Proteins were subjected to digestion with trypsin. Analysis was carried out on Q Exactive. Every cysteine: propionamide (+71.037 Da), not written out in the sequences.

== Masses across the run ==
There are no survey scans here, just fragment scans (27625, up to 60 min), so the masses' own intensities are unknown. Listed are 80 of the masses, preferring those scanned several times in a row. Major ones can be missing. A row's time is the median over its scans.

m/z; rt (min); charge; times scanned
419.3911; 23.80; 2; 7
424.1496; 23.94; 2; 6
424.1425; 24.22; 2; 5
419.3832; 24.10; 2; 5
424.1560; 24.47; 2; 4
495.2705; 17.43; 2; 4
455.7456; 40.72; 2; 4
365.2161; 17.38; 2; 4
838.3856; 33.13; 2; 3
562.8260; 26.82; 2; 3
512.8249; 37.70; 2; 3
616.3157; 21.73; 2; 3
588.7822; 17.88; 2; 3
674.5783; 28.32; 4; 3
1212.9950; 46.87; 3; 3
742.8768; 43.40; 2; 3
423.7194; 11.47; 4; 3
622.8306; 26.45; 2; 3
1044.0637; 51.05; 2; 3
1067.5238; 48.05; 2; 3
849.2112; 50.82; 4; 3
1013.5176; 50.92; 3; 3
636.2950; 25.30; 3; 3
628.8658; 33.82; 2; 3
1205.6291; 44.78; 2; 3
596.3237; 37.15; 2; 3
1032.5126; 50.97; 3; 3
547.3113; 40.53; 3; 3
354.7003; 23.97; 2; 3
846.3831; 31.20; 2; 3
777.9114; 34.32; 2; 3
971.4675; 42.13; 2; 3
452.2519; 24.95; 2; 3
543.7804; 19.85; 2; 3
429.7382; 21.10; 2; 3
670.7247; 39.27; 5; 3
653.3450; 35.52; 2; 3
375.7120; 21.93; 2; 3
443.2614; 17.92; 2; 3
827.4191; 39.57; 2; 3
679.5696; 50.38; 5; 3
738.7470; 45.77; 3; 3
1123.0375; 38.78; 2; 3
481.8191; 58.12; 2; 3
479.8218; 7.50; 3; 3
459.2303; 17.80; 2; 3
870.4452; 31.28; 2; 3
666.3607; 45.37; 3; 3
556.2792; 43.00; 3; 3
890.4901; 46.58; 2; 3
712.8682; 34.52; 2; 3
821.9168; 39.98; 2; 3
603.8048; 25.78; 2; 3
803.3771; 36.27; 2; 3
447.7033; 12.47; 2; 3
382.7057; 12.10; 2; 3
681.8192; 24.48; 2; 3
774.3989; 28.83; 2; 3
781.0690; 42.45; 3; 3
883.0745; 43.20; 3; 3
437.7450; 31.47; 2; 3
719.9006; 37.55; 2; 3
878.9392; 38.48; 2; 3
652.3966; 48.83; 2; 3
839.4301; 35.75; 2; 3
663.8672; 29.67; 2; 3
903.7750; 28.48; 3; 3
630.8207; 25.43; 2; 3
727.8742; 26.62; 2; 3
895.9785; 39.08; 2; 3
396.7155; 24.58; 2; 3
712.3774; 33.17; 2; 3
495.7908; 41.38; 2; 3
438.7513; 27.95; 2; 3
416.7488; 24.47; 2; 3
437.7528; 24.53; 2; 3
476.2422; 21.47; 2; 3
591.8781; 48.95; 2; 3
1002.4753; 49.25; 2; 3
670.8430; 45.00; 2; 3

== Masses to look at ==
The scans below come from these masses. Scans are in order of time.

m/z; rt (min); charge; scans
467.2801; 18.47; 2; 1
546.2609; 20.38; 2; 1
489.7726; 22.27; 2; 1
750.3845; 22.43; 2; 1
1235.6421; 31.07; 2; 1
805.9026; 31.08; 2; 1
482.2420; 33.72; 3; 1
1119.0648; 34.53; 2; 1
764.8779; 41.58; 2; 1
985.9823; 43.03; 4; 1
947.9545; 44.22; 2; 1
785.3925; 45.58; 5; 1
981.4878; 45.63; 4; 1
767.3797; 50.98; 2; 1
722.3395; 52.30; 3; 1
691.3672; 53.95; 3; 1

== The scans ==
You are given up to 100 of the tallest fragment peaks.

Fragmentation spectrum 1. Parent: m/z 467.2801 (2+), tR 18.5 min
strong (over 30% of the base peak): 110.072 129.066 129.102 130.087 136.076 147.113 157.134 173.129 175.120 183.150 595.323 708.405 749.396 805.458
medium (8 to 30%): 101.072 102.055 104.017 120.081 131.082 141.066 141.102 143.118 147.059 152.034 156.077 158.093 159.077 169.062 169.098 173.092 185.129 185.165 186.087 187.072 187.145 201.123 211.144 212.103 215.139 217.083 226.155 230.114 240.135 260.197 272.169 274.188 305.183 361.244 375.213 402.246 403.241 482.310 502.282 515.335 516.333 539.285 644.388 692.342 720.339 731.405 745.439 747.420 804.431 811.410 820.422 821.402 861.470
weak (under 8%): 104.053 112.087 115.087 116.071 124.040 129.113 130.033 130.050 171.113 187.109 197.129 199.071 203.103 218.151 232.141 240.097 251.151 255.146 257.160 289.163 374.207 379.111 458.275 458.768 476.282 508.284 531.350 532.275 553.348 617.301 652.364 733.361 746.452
Explained peaks: 112.087 = immonium R-NH3, 129.113 = immonium R, 136.076 = immonium Y, 158.093 = y1-NH3, 175.120 = y1, 226.155 = b2, 289.163 = y5-H2O++, 458.275 = precursor-H2O++, 458.768 = precursor-NH3++, 508.284 = y4, 595.323 = y5, 708.405 = y6, 805.458 = y7
Proposed peptide: KPLSVYAR
Estimated confidence: 0.85

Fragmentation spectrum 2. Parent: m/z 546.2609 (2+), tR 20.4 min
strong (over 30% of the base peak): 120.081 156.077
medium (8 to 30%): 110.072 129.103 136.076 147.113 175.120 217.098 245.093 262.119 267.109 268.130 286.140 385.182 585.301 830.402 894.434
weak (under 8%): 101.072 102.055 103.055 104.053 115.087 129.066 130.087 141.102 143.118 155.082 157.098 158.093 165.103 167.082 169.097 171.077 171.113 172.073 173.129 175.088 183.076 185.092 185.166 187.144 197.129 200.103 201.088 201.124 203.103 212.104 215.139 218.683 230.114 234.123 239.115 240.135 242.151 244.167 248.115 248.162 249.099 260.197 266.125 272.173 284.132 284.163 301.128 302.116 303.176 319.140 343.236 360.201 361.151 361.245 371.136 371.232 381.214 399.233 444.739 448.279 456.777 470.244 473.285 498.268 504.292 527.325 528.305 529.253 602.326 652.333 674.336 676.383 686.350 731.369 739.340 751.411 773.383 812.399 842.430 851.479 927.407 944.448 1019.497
Explained peaks: 101.072 = immonium Q, 110.072 = immonium H, 120.081 = immonium F, 156.077 = y1, 172.073 = int NG, 173.129 = int SL-CO, 187.144 = int LT-CO, 197.129 = int LT-H2O, 201.124 = int SL, 212.104 = int TQ-H2O, 215.139 = int LT, 230.114 = int TQ, 234.123 = a2, 245.093 = b2-NH3, 262.119 = b2, 266.125 = y2-H2O, 267.109 = y2-NH3, 284.132 = y2, 301.128 = b3-H2O, 302.116 = b3-NH3, 319.140 = b3, 385.182 = y3, 498.268 = y4, 585.301 = y5, 686.350 = y6, 773.383 = y7, 812.399 = y8-H2O, 830.402 = y8, 927.407 = y9-NH3, 944.448 = y9
Proposed peptide: FNGSTSLTQH
Estimated confidence: 0.99

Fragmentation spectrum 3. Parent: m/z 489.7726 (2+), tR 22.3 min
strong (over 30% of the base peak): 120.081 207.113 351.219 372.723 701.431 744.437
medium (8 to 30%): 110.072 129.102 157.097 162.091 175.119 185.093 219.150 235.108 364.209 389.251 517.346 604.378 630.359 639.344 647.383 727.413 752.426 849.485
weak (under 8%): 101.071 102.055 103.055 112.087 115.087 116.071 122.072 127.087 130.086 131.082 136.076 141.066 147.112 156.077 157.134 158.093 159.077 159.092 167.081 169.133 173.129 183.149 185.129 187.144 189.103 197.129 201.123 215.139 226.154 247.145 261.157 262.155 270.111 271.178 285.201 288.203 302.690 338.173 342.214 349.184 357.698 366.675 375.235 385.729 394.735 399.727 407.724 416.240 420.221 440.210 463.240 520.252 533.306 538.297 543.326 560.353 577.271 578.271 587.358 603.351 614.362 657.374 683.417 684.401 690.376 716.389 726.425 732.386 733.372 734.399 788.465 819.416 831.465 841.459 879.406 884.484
Explained peaks: 101.071 = immonium Q, 112.087 = immonium R-NH3, 120.081 = immonium F, 158.093 = y1-NH3, 175.119 = y1, 219.150 = a2, 247.145 = b2, 262.155 = y2, 349.184 = y3, 357.698 = y7-H2O++, 407.724 = y8-NH3++, 416.240 = y8++, 420.221 = y4, 533.306 = y5, 630.359 = b6, 831.465 = y8
Proposed peptide: FVQALASSR
Estimated confidence: 0.99

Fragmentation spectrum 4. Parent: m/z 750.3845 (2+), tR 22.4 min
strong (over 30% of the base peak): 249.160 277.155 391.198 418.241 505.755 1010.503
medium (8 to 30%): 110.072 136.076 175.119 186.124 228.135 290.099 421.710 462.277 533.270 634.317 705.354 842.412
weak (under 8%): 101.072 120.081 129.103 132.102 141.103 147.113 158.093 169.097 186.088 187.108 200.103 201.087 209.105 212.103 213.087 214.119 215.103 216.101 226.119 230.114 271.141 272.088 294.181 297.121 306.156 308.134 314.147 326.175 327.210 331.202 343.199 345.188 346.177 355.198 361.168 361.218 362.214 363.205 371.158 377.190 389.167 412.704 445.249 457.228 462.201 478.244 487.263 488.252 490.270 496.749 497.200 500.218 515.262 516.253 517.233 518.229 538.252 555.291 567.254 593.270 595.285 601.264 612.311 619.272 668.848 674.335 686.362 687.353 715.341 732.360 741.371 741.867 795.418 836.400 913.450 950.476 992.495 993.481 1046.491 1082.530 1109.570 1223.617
Explained peaks: no assignments
Proposed peptide: none found

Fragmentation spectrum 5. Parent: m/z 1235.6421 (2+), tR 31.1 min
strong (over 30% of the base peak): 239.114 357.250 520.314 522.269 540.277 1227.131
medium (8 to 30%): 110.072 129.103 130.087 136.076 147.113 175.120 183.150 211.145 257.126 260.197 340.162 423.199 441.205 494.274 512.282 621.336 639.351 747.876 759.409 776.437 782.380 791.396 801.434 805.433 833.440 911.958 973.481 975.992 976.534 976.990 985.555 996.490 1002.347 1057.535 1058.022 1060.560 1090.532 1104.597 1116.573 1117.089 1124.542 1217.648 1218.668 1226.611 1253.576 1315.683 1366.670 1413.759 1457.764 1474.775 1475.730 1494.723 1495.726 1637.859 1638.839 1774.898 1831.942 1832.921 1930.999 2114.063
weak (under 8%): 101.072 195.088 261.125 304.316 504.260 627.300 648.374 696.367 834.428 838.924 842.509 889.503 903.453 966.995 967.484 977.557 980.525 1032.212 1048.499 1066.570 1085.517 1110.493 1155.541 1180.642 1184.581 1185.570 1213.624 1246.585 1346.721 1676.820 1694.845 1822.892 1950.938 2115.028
Explained peaks: 101.072 = immonium Q, 110.072 = immonium H, 129.103 = y1-H2O, 130.087 = y1-NH3, 136.076 = immonium Y, 147.113 = y1, 183.150 = int PI-CO, 195.088 = int GH, 211.145 = int PI, 239.114 = b2, 257.126 = int QQ, 260.197 = y2, 261.125 = int YP, 340.162 = b3, 357.250 = y3, 423.199 = b4-H2O, 441.205 = b4, 512.282 = a5, 520.314 = y4, 522.269 = b5-H2O, 540.277 = b5, 621.336 = b6-H2O, 627.300 = b11++, 639.351 = b6, 648.374 = y5, 696.367 = b7, 747.876 = b13++, 759.409 = y6-NH3, 776.437 = y6, 782.380 = b14-H2O++, 791.396 = b14++, 805.433 = a8, 833.440 = b8, 838.924 = b15-H2O++, 889.503 = y7, 903.453 = b16-NH3++, 911.958 = b16++, 966.995 = b17-H2O++, 967.484 = b17-NH3++, 975.992 = b17++, 976.534 = y8, 996.490 = b9, 1048.499 = b18-H2O++, 1057.535 = b18++, 1104.597 = y9, 1116.573 = y19++, 1124.542 = b10, 1226.611 = precursor-H2O++, 1227.131 = precursor-NH3++, 1253.576 = b11, 1346.721 = y11, 1366.670 = b12, 1457.764 = y12-NH3, 1474.775 = y12, 1494.723 = b13, 1495.726 = b13 isotope, 1637.859 = y13, 1676.820 = b15-H2O, 1694.845 = b15, 1774.898 = y14, 1822.892 = b16, 1831.942 = y15, 1930.999 = y16, 1950.938 = b17, 2114.063 = b18
Proposed peptide: THTTVVGHYQELQSIQQYPIK
Estimated confidence: 0.99

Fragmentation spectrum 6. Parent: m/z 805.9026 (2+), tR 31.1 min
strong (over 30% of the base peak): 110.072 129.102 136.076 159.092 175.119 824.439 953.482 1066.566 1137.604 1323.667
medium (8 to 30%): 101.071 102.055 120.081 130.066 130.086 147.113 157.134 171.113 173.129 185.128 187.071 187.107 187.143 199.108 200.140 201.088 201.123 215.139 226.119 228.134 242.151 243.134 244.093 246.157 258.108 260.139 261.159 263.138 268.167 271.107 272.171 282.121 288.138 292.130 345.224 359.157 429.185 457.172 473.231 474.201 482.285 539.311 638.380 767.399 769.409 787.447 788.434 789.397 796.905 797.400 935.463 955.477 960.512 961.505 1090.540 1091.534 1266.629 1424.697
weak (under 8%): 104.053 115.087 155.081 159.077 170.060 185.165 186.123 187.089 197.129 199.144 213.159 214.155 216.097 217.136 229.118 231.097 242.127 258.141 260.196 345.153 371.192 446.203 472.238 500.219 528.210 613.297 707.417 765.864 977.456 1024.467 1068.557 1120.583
Explained peaks: 102.055 = immonium E, 110.072 = immonium H, 157.134 = int AI-CO, 159.077 = int TG, 159.092 = immonium W, 171.113 = int VA, 175.119 = y1, 185.128 = int AI, 187.071 = int GE, 201.088 = int EA, 201.123 = int EV-CO, 215.139 = int IE-CO, 229.118 = int EV, 243.134 = int IE, 246.157 = y2, 258.108 = int GEA, 260.139 = a2, 288.138 = b2, 345.153 = b3, 345.224 = y3, 359.157 = int TGEA, 371.192 = int GEAI, 446.203 = a4, 474.201 = b4, 482.285 = y4, 539.311 = y5, 638.380 = y6, 796.905 = precursor-H2O++, 824.439 = y8, 935.463 = y9-H2O, 953.482 = y9, 1066.566 = y10, 1120.583 = y11-NH3, 1137.604 = y11, 1323.667 = y13
Proposed peptide: WTGEAIEGEVGHVAR
Estimated confidence: 0.99

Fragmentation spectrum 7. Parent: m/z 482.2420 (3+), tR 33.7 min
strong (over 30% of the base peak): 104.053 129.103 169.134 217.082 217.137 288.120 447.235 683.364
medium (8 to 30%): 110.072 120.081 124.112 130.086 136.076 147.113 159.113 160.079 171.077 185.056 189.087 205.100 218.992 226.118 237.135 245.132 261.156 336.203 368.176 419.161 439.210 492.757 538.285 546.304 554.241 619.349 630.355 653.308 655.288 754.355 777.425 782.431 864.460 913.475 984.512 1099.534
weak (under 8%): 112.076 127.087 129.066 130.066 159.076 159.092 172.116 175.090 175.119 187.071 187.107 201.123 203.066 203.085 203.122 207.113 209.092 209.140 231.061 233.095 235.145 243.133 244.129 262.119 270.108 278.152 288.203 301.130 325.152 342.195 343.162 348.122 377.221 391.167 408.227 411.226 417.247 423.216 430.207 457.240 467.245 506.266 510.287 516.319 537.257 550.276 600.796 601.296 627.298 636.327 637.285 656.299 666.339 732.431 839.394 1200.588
Explained peaks: 104.053 = immonium M, 110.072 = immonium H, 129.103 = y1-H2O, 130.086 = y1-NH3, 147.113 = y1, 159.092 = immonium W, 217.137 = a2, 244.129 = y2-NH3, 245.132 = b2, 261.156 = y2, 270.108 = int TDA-H2O, 288.120 = int TDA, 336.203 = int VHV, 348.122 = int MTD, 368.176 = int MVH, 419.161 = int MTDA, 423.216 = int HVW, 430.207 = y3-NH3, 439.210 = int AMVH, 447.235 = y3, 457.240 = y7++, 467.245 = int MVHV, 492.757 = y8++, 537.257 = int HVWN, 546.304 = y4, 550.276 = y9++, 600.796 = y10++, 601.296 = y10++ isotope, 666.339 = y5-NH3, 683.364 = y5, 782.431 = y6, 913.475 = y7, 984.512 = y8, 1099.534 = y9, 1200.588 = y10
Proposed peptide: IMTDAMVHVWNK
Estimated confidence: 0.99
Another precursor seems to contribute: DDIIEVMK/2 at m/z 481.75, with 231.061 = b2, 278.152 = y2, 377.221 = y3, 506.266 = y4, 619.349 = y5, 732.431 = y6

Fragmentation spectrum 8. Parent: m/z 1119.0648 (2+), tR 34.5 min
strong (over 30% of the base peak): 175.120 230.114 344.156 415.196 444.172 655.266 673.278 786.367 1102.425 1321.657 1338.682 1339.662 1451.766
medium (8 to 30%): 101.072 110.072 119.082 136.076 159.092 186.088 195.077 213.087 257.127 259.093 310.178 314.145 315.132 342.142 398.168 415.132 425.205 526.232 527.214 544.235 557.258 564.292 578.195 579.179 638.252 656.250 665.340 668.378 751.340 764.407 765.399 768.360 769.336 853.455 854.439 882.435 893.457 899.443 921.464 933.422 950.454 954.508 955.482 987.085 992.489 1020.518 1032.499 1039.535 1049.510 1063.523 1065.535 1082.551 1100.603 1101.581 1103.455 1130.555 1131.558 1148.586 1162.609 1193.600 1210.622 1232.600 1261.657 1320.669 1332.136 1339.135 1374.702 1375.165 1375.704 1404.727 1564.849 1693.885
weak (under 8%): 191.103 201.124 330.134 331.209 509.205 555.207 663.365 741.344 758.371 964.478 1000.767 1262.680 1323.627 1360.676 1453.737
Explained peaks: 101.072 = immonium Q, 110.072 = immonium H, 186.088 = int NA, 191.103 = y2, 201.124 = int VT, 213.087 = b2-NH3, 230.114 = b2, 257.127 = int QQ, 259.093 = int EE, 314.145 = int QNA, 315.132 = int NAE, 344.156 = b3, 398.168 = b4-NH3, 415.196 = b4, 444.172 = int NAEE, 526.232 = b5-H2O, 527.214 = b5-NH3, 544.235 = b5, 655.266 = b6-H2O, 656.250 = b6-NH3, 668.378 = y7, 673.278 = b6, 758.371 = a7, 768.360 = b7-H2O, 769.336 = b7-NH3, 786.367 = b7, 853.455 = y10, 882.435 = b8-NH3, 899.443 = b8, 954.508 = y11, 1065.535 = y12-NH3, 1082.551 = y12, 1193.600 = y13-NH3, 1210.622 = y13, 1320.669 = y14-H2O, 1321.657 = y14-NH3, 1338.682 = y14, 1451.766 = y15, 1564.849 = y16, 1693.885 = y17
Proposed peptide: TQNAEEIIQQQTGGAHAAVVTA
Estimated confidence: 0.99

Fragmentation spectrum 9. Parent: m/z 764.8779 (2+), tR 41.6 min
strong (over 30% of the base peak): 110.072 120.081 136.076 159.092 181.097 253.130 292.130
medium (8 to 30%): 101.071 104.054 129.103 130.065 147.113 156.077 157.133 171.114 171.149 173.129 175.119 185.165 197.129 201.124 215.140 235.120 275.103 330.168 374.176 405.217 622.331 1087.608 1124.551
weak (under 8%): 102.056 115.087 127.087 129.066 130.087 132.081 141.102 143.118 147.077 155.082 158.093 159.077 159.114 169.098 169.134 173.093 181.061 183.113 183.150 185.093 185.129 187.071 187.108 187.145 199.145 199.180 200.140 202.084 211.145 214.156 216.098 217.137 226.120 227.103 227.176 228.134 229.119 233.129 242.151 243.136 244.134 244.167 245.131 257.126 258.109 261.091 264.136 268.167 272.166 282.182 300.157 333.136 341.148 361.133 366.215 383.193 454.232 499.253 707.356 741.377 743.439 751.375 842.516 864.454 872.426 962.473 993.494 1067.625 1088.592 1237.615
Explained peaks: 101.071 = immonium Q, 102.056 = immonium E, 104.054 = immonium M, 110.072 = immonium H, 136.076 = immonium Y, 156.077 = y1, 235.120 = y2-H2O, 253.130 = y2, 257.126 = int GAQ, 258.109 = int EGA, 264.136 = a2, 275.103 = b2-NH3, 292.130 = b2, 300.157 = int LEG, 366.215 = y3, 374.176 = int IME, 405.217 = b3, 622.331 = y6, 751.375 = y7, 864.454 = y8, 993.494 = y9, 1124.551 = y10, 1237.615 = y11
Proposed peptide: YQIMELEGAQLPH
Estimated confidence: 0.99

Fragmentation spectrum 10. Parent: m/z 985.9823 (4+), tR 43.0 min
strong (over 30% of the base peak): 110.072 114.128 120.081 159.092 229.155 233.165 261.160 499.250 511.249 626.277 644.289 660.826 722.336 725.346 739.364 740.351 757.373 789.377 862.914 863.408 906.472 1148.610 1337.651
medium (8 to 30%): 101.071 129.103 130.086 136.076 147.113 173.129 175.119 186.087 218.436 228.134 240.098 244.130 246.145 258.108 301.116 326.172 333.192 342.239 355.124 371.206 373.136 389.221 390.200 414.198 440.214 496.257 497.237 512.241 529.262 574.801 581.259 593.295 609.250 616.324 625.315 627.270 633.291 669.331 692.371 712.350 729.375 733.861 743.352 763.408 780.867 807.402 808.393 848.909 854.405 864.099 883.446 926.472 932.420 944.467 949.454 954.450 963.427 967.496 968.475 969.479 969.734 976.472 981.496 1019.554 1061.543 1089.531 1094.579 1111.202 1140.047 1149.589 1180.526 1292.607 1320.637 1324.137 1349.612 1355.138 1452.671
Explained peaks: 101.071 = immonium Q, 110.072 = immonium H, 129.103 = y1-H2O, 130.086 = y1-NH3, 136.076 = immonium Y, 147.113 = y1, 159.092 = immonium W, 333.192 = y2, 371.206 = b3-H2O, 389.221 = b3, 496.257 = y3, 581.259 = b10-H2O++, 616.324 = y10++, 864.099 = y23+++, 949.454 = b18-H2O++, 969.479 = precursor-CH4SO++++, 969.734 = precursor-CH4SO++++ isotope, 981.496 = y8, 1089.531 = y19++, 1094.579 = y9, 1140.047 = y20++, 1292.607 = b11, 1324.137 = y24++, 1349.612 = b12
Proposed peptide: KPYPNMDM(+15.99)VSIGPTITGPHSPDEQVHIESVGLYWK via the M+2 peak
Estimated confidence: 0.55
Other candidates: KPYPNM(+15.99)DMVSIGPTITGPHSPDEQVHIESVGLYWK via the M+2 peak (0.25)
These differ only in where the modification sits.

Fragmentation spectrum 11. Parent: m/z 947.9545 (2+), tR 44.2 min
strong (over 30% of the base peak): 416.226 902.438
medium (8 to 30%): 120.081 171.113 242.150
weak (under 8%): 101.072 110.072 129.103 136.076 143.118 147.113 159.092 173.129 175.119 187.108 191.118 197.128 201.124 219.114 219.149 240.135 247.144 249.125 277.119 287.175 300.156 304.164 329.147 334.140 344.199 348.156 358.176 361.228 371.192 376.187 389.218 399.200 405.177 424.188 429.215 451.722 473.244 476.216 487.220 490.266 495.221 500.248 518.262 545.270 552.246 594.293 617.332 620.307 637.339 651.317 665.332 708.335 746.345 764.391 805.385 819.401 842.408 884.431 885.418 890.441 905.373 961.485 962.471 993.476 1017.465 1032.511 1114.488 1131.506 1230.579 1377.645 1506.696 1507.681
Explained peaks: 120.081 = immonium F, 136.076 = immonium Y, 143.118 = a2, 171.113 = b2, 175.119 = y1, 191.118 = int AF-CO, 219.114 = int AF, 219.149 = int FV-CO, 242.150 = b3, 247.144 = int FV, 249.125 = int FE-CO, 277.119 = int FE, 329.147 = int VND, 348.156 = int AFE, 358.176 = int PPY, 376.187 = int EFV, 389.218 = b4, 399.200 = y4-NH3, 416.226 = y4, 424.188 = int FEF, 451.722 = y8++, 476.216 = int FVND, 487.220 = int PPYE, 490.266 = a5, 495.221 = int AFEF, 500.248 = b5-H2O, 518.262 = b5, 545.270 = y5, 637.339 = a6, 665.332 = b6, 708.335 = y6, 805.385 = y7, 884.431 = y8-H2O, 885.418 = y8-NH3, 902.438 = y8, 993.476 = b9, 1017.465 = y9, 1114.488 = y10-NH3, 1131.506 = y10, 1230.579 = y11, 1377.645 = y12, 1506.696 = y13
Proposed peptide: GIAFEFVNDPPYEPGSR
Estimated confidence: 0.99

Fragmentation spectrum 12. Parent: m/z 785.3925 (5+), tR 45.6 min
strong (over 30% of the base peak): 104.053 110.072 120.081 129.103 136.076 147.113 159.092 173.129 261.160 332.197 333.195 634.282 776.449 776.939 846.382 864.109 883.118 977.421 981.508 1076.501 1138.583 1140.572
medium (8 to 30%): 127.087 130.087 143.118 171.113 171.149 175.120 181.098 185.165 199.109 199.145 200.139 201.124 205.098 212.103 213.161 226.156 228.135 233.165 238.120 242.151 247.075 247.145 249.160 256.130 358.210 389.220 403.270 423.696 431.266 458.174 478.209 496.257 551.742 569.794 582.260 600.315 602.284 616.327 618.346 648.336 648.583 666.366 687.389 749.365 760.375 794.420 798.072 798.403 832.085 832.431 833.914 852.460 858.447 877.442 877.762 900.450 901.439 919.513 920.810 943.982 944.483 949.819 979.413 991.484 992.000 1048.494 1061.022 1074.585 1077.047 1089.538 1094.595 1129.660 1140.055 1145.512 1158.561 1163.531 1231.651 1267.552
Explained peaks: 104.053 = immonium M, 110.072 = immonium H, 129.103 = y1-H2O, 130.087 = y1-NH3, 136.076 = immonium Y, 143.118 = int IG-CO, 147.113 = y1, 159.092 = immonium W, 171.113 = int IG, 173.129 = int SI-CO, 181.098 = int PT-H2O, 199.109 = int PT, 200.139 = int QV-CO, 201.124 = int SI, 212.103 = int PN, 226.156 = b2, 228.135 = int QV, 238.120 = int GPT-H2O, 247.075 = int MD, 256.130 = int GPT, 333.195 = y2, 389.220 = b3, 423.696 = b7++, 458.174 = int PNMD, 496.257 = y3, 582.260 = b10++, 600.315 = b5, 616.327 = y10++, 666.366 = y5, 760.375 = y20+++, 794.420 = y13++, 798.072 = y21+++, 798.403 = y21+++ isotope, 846.382 = b7, 852.460 = y7, 864.109 = y23+++, 883.118 = y24+++, 900.450 = y15++, 920.810 = y25+++, 943.982 = y16++, 944.483 = y16++ isotope, 949.819 = y26+++, 977.421 = b8, 981.508 = y8, 1048.494 = a9, 1061.022 = y18++, 1076.501 = b9, 1089.538 = y19++, 1094.595 = y9, 1140.055 = y20++, 1145.512 = b10-H2O, 1163.531 = b10, 1231.651 = y10
Proposed peptide: KPYPNMDMVSIGPTITGPHSPDEQVHIESVGLYWK
Estimated confidence: 0.99

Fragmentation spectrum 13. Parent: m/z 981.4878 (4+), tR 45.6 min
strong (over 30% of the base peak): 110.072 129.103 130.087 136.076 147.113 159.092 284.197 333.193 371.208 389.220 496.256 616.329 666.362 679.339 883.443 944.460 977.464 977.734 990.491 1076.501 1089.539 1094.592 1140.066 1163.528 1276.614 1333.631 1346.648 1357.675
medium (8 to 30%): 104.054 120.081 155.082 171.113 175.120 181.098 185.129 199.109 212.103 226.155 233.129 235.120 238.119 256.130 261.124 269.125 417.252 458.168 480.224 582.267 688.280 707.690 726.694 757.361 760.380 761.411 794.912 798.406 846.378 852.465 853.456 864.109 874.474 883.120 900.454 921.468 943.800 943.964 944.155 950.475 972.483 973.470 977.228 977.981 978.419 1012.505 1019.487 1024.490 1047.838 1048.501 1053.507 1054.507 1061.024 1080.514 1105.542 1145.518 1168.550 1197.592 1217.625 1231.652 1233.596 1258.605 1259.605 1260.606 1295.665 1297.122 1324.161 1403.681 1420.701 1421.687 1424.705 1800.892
The same neutral mass as scan 12, in a different charge state and at about the same time. Shared peaks include that scan's y15++, y16++, y18++, y19++, y20++, y20+++, y23+++ and y24+++.
Explained peaks: 104.054 = immonium M, 110.072 = immonium H, 129.103 = y1-H2O, 130.087 = y1-NH3, 136.076 = immonium Y, 147.113 = y1, 155.082 = int GP, 159.092 = immonium W, 171.113 = int IG, 181.098 = int PT-H2O, 199.109 = int PT, 212.103 = int PN, 226.155 = b2, 233.129 = int PY-CO, 235.120 = int PH, 238.119 = int GPT-H2O, 256.130 = int GPT, 261.124 = int PY, 333.193 = y2, 371.208 = b3-H2O, 389.220 = b3, 496.256 = y3, 582.267 = b10++, 616.329 = y10++, 666.362 = y5, 688.280 = int PNMDMV, 707.690 = y18+++, 726.694 = y19+++, 757.361 = b14-H2O++, 760.380 = y20+++, 846.378 = b7, 852.465 = y7, 864.109 = y23+++, 883.120 = y24+++, 900.454 = y15++, 943.800 = b26+++, 943.964 = y16++, 950.475 = b18++, 977.228 = precursor-NH3++++, 1012.505 = y17++, 1024.490 = b28+++, 1048.501 = a9, 1053.507 = b29+++, 1061.024 = y18++, 1076.501 = b9, 1080.514 = y19-H2O++, 1089.539 = y19++, 1094.592 = y9, 1105.542 = b31+++, 1140.066 = y20++, 1145.518 = b10-H2O, 1163.528 = b10, 1168.550 = b22++, 1197.592 = b33+++, 1231.652 = y10, 1258.605 = b11-H2O, 1259.605 = b34+++, 1276.614 = b11, 1295.665 = y23++, 1297.122 = b24++, 1324.161 = y24++, 1333.631 = b12, 1346.648 = b25++
Proposed peptide: KPYPNMDMVSIGPTITGPHSPDEQVHIESVGLYWK
Estimated confidence: 0.99

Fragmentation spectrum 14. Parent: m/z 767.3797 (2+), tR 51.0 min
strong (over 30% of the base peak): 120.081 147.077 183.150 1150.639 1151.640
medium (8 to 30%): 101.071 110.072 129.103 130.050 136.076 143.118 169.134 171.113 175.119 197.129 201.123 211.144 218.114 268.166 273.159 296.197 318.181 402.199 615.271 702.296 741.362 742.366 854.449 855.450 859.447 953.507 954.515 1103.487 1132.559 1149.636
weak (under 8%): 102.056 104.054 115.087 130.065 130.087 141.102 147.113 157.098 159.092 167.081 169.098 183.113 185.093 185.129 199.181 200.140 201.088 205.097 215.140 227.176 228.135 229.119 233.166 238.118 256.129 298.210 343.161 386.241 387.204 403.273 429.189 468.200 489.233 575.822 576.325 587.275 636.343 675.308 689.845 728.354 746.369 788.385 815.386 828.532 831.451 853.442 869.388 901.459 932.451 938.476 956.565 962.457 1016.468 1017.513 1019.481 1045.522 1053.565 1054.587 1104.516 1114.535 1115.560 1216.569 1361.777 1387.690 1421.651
Explained peaks: 101.071 = immonium Q, 110.072 = immonium H, 120.081 = immonium F, 130.050 = y1-NH3, 143.118 = a2, 147.077 = y1, 159.092 = immonium W, 171.113 = b2, 201.088 = y2-NH3, 218.114 = y2, 238.118 = int PSA-H2O, 256.129 = int PSA, 318.181 = b3, 343.161 = int SPSA, 402.199 = y4, 429.189 = int SFGH, 468.200 = int GHWS, 489.233 = y5, 675.308 = y6, 831.451 = a8, 859.447 = b8, 869.388 = y8, 1016.468 = y9, 1045.522 = b9, 1103.487 = y10, 1114.535 = b10-H2O, 1132.559 = b10, 1216.569 = y11, 1387.690 = b13
Proposed peptide: IGFLSFGHWSPSAQ
Estimated confidence: 0.99

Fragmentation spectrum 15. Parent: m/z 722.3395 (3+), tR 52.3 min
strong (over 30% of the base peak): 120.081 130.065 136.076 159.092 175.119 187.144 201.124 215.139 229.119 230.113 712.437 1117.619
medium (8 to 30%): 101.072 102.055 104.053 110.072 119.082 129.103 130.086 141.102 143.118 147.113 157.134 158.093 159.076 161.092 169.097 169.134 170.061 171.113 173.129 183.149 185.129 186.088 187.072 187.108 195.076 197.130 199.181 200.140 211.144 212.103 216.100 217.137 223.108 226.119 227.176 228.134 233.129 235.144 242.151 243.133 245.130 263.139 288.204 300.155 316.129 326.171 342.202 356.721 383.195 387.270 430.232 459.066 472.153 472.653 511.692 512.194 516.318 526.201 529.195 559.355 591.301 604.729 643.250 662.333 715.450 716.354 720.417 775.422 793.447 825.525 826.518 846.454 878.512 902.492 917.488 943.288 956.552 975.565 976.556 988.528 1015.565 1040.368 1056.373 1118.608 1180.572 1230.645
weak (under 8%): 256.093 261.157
Explained peaks: no assignments
Proposed peptide: no reliable match

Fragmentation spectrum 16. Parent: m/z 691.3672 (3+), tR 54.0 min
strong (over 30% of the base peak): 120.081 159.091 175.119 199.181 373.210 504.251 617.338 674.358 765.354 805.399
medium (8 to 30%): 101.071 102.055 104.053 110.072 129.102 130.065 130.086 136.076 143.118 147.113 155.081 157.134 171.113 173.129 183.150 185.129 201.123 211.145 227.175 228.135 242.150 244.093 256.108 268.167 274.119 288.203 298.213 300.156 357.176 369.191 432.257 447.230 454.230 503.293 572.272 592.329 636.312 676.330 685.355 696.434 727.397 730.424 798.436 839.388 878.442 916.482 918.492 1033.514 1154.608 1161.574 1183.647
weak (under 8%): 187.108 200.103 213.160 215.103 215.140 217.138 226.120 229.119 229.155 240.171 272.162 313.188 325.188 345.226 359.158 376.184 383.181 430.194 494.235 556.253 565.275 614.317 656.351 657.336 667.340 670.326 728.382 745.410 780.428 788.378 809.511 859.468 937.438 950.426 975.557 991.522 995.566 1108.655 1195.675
Explained peaks: 101.071 = immonium Q, 102.055 = immonium E, 104.053 = immonium M, 175.119 = y1, 199.181 = a2, 227.175 = b2, 298.213 = b3, 313.188 = int QAL, 345.226 = y3, 357.176 = int LQD, 359.158 = int TEQ, 430.194 = int ATEQ, 432.257 = y4, 503.293 = y5, 617.338 = y6, 656.351 = y7-H2O, 657.336 = y7-NH3, 674.358 = y7, 685.355 = precursor-H2O+++, 727.397 = b7, 780.428 = b8-H2O, 788.378 = y8-NH3, 798.436 = b8, 805.399 = y8, 918.492 = y9, 1033.514 = y10, 1154.608 = b11, 1161.574 = y11
Proposed peptide: ILAATEQALQDLMGNASAVR
Estimated confidence: 0.99

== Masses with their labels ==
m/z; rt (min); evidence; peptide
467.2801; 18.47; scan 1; KPLSVYAR
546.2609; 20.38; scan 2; FNGSTSLTQH
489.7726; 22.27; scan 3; FVQALASSR
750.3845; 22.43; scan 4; unknown
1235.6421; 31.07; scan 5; THTTVVGHYQELQSIQQYPIK
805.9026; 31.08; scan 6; WTGEAIEGEVGHVAR
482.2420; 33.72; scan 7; IMTDAMVHVWNK
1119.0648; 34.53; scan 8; TQNAEEIIQQQTGGAHAAVVTA
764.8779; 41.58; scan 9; YQIMELEGAQLPH
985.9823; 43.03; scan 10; KPYPNMDM(+15.99)VSIGPTITGPHSPDEQVHIESVGLYWK via the M+2 peak (site uncertain)
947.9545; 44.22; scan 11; GIAFEFVNDPPYEPGSR
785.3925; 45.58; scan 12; KPYPNMDMVSIGPTITGPHSPDEQVHIESVGLYWK
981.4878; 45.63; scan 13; KPYPNMDMVSIGPTITGPHSPDEQVHIESVGLYWK
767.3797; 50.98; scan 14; IGFLSFGHWSPSAQ
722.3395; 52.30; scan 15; unknown
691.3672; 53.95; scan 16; ILAATEQALQDLMGNASAVR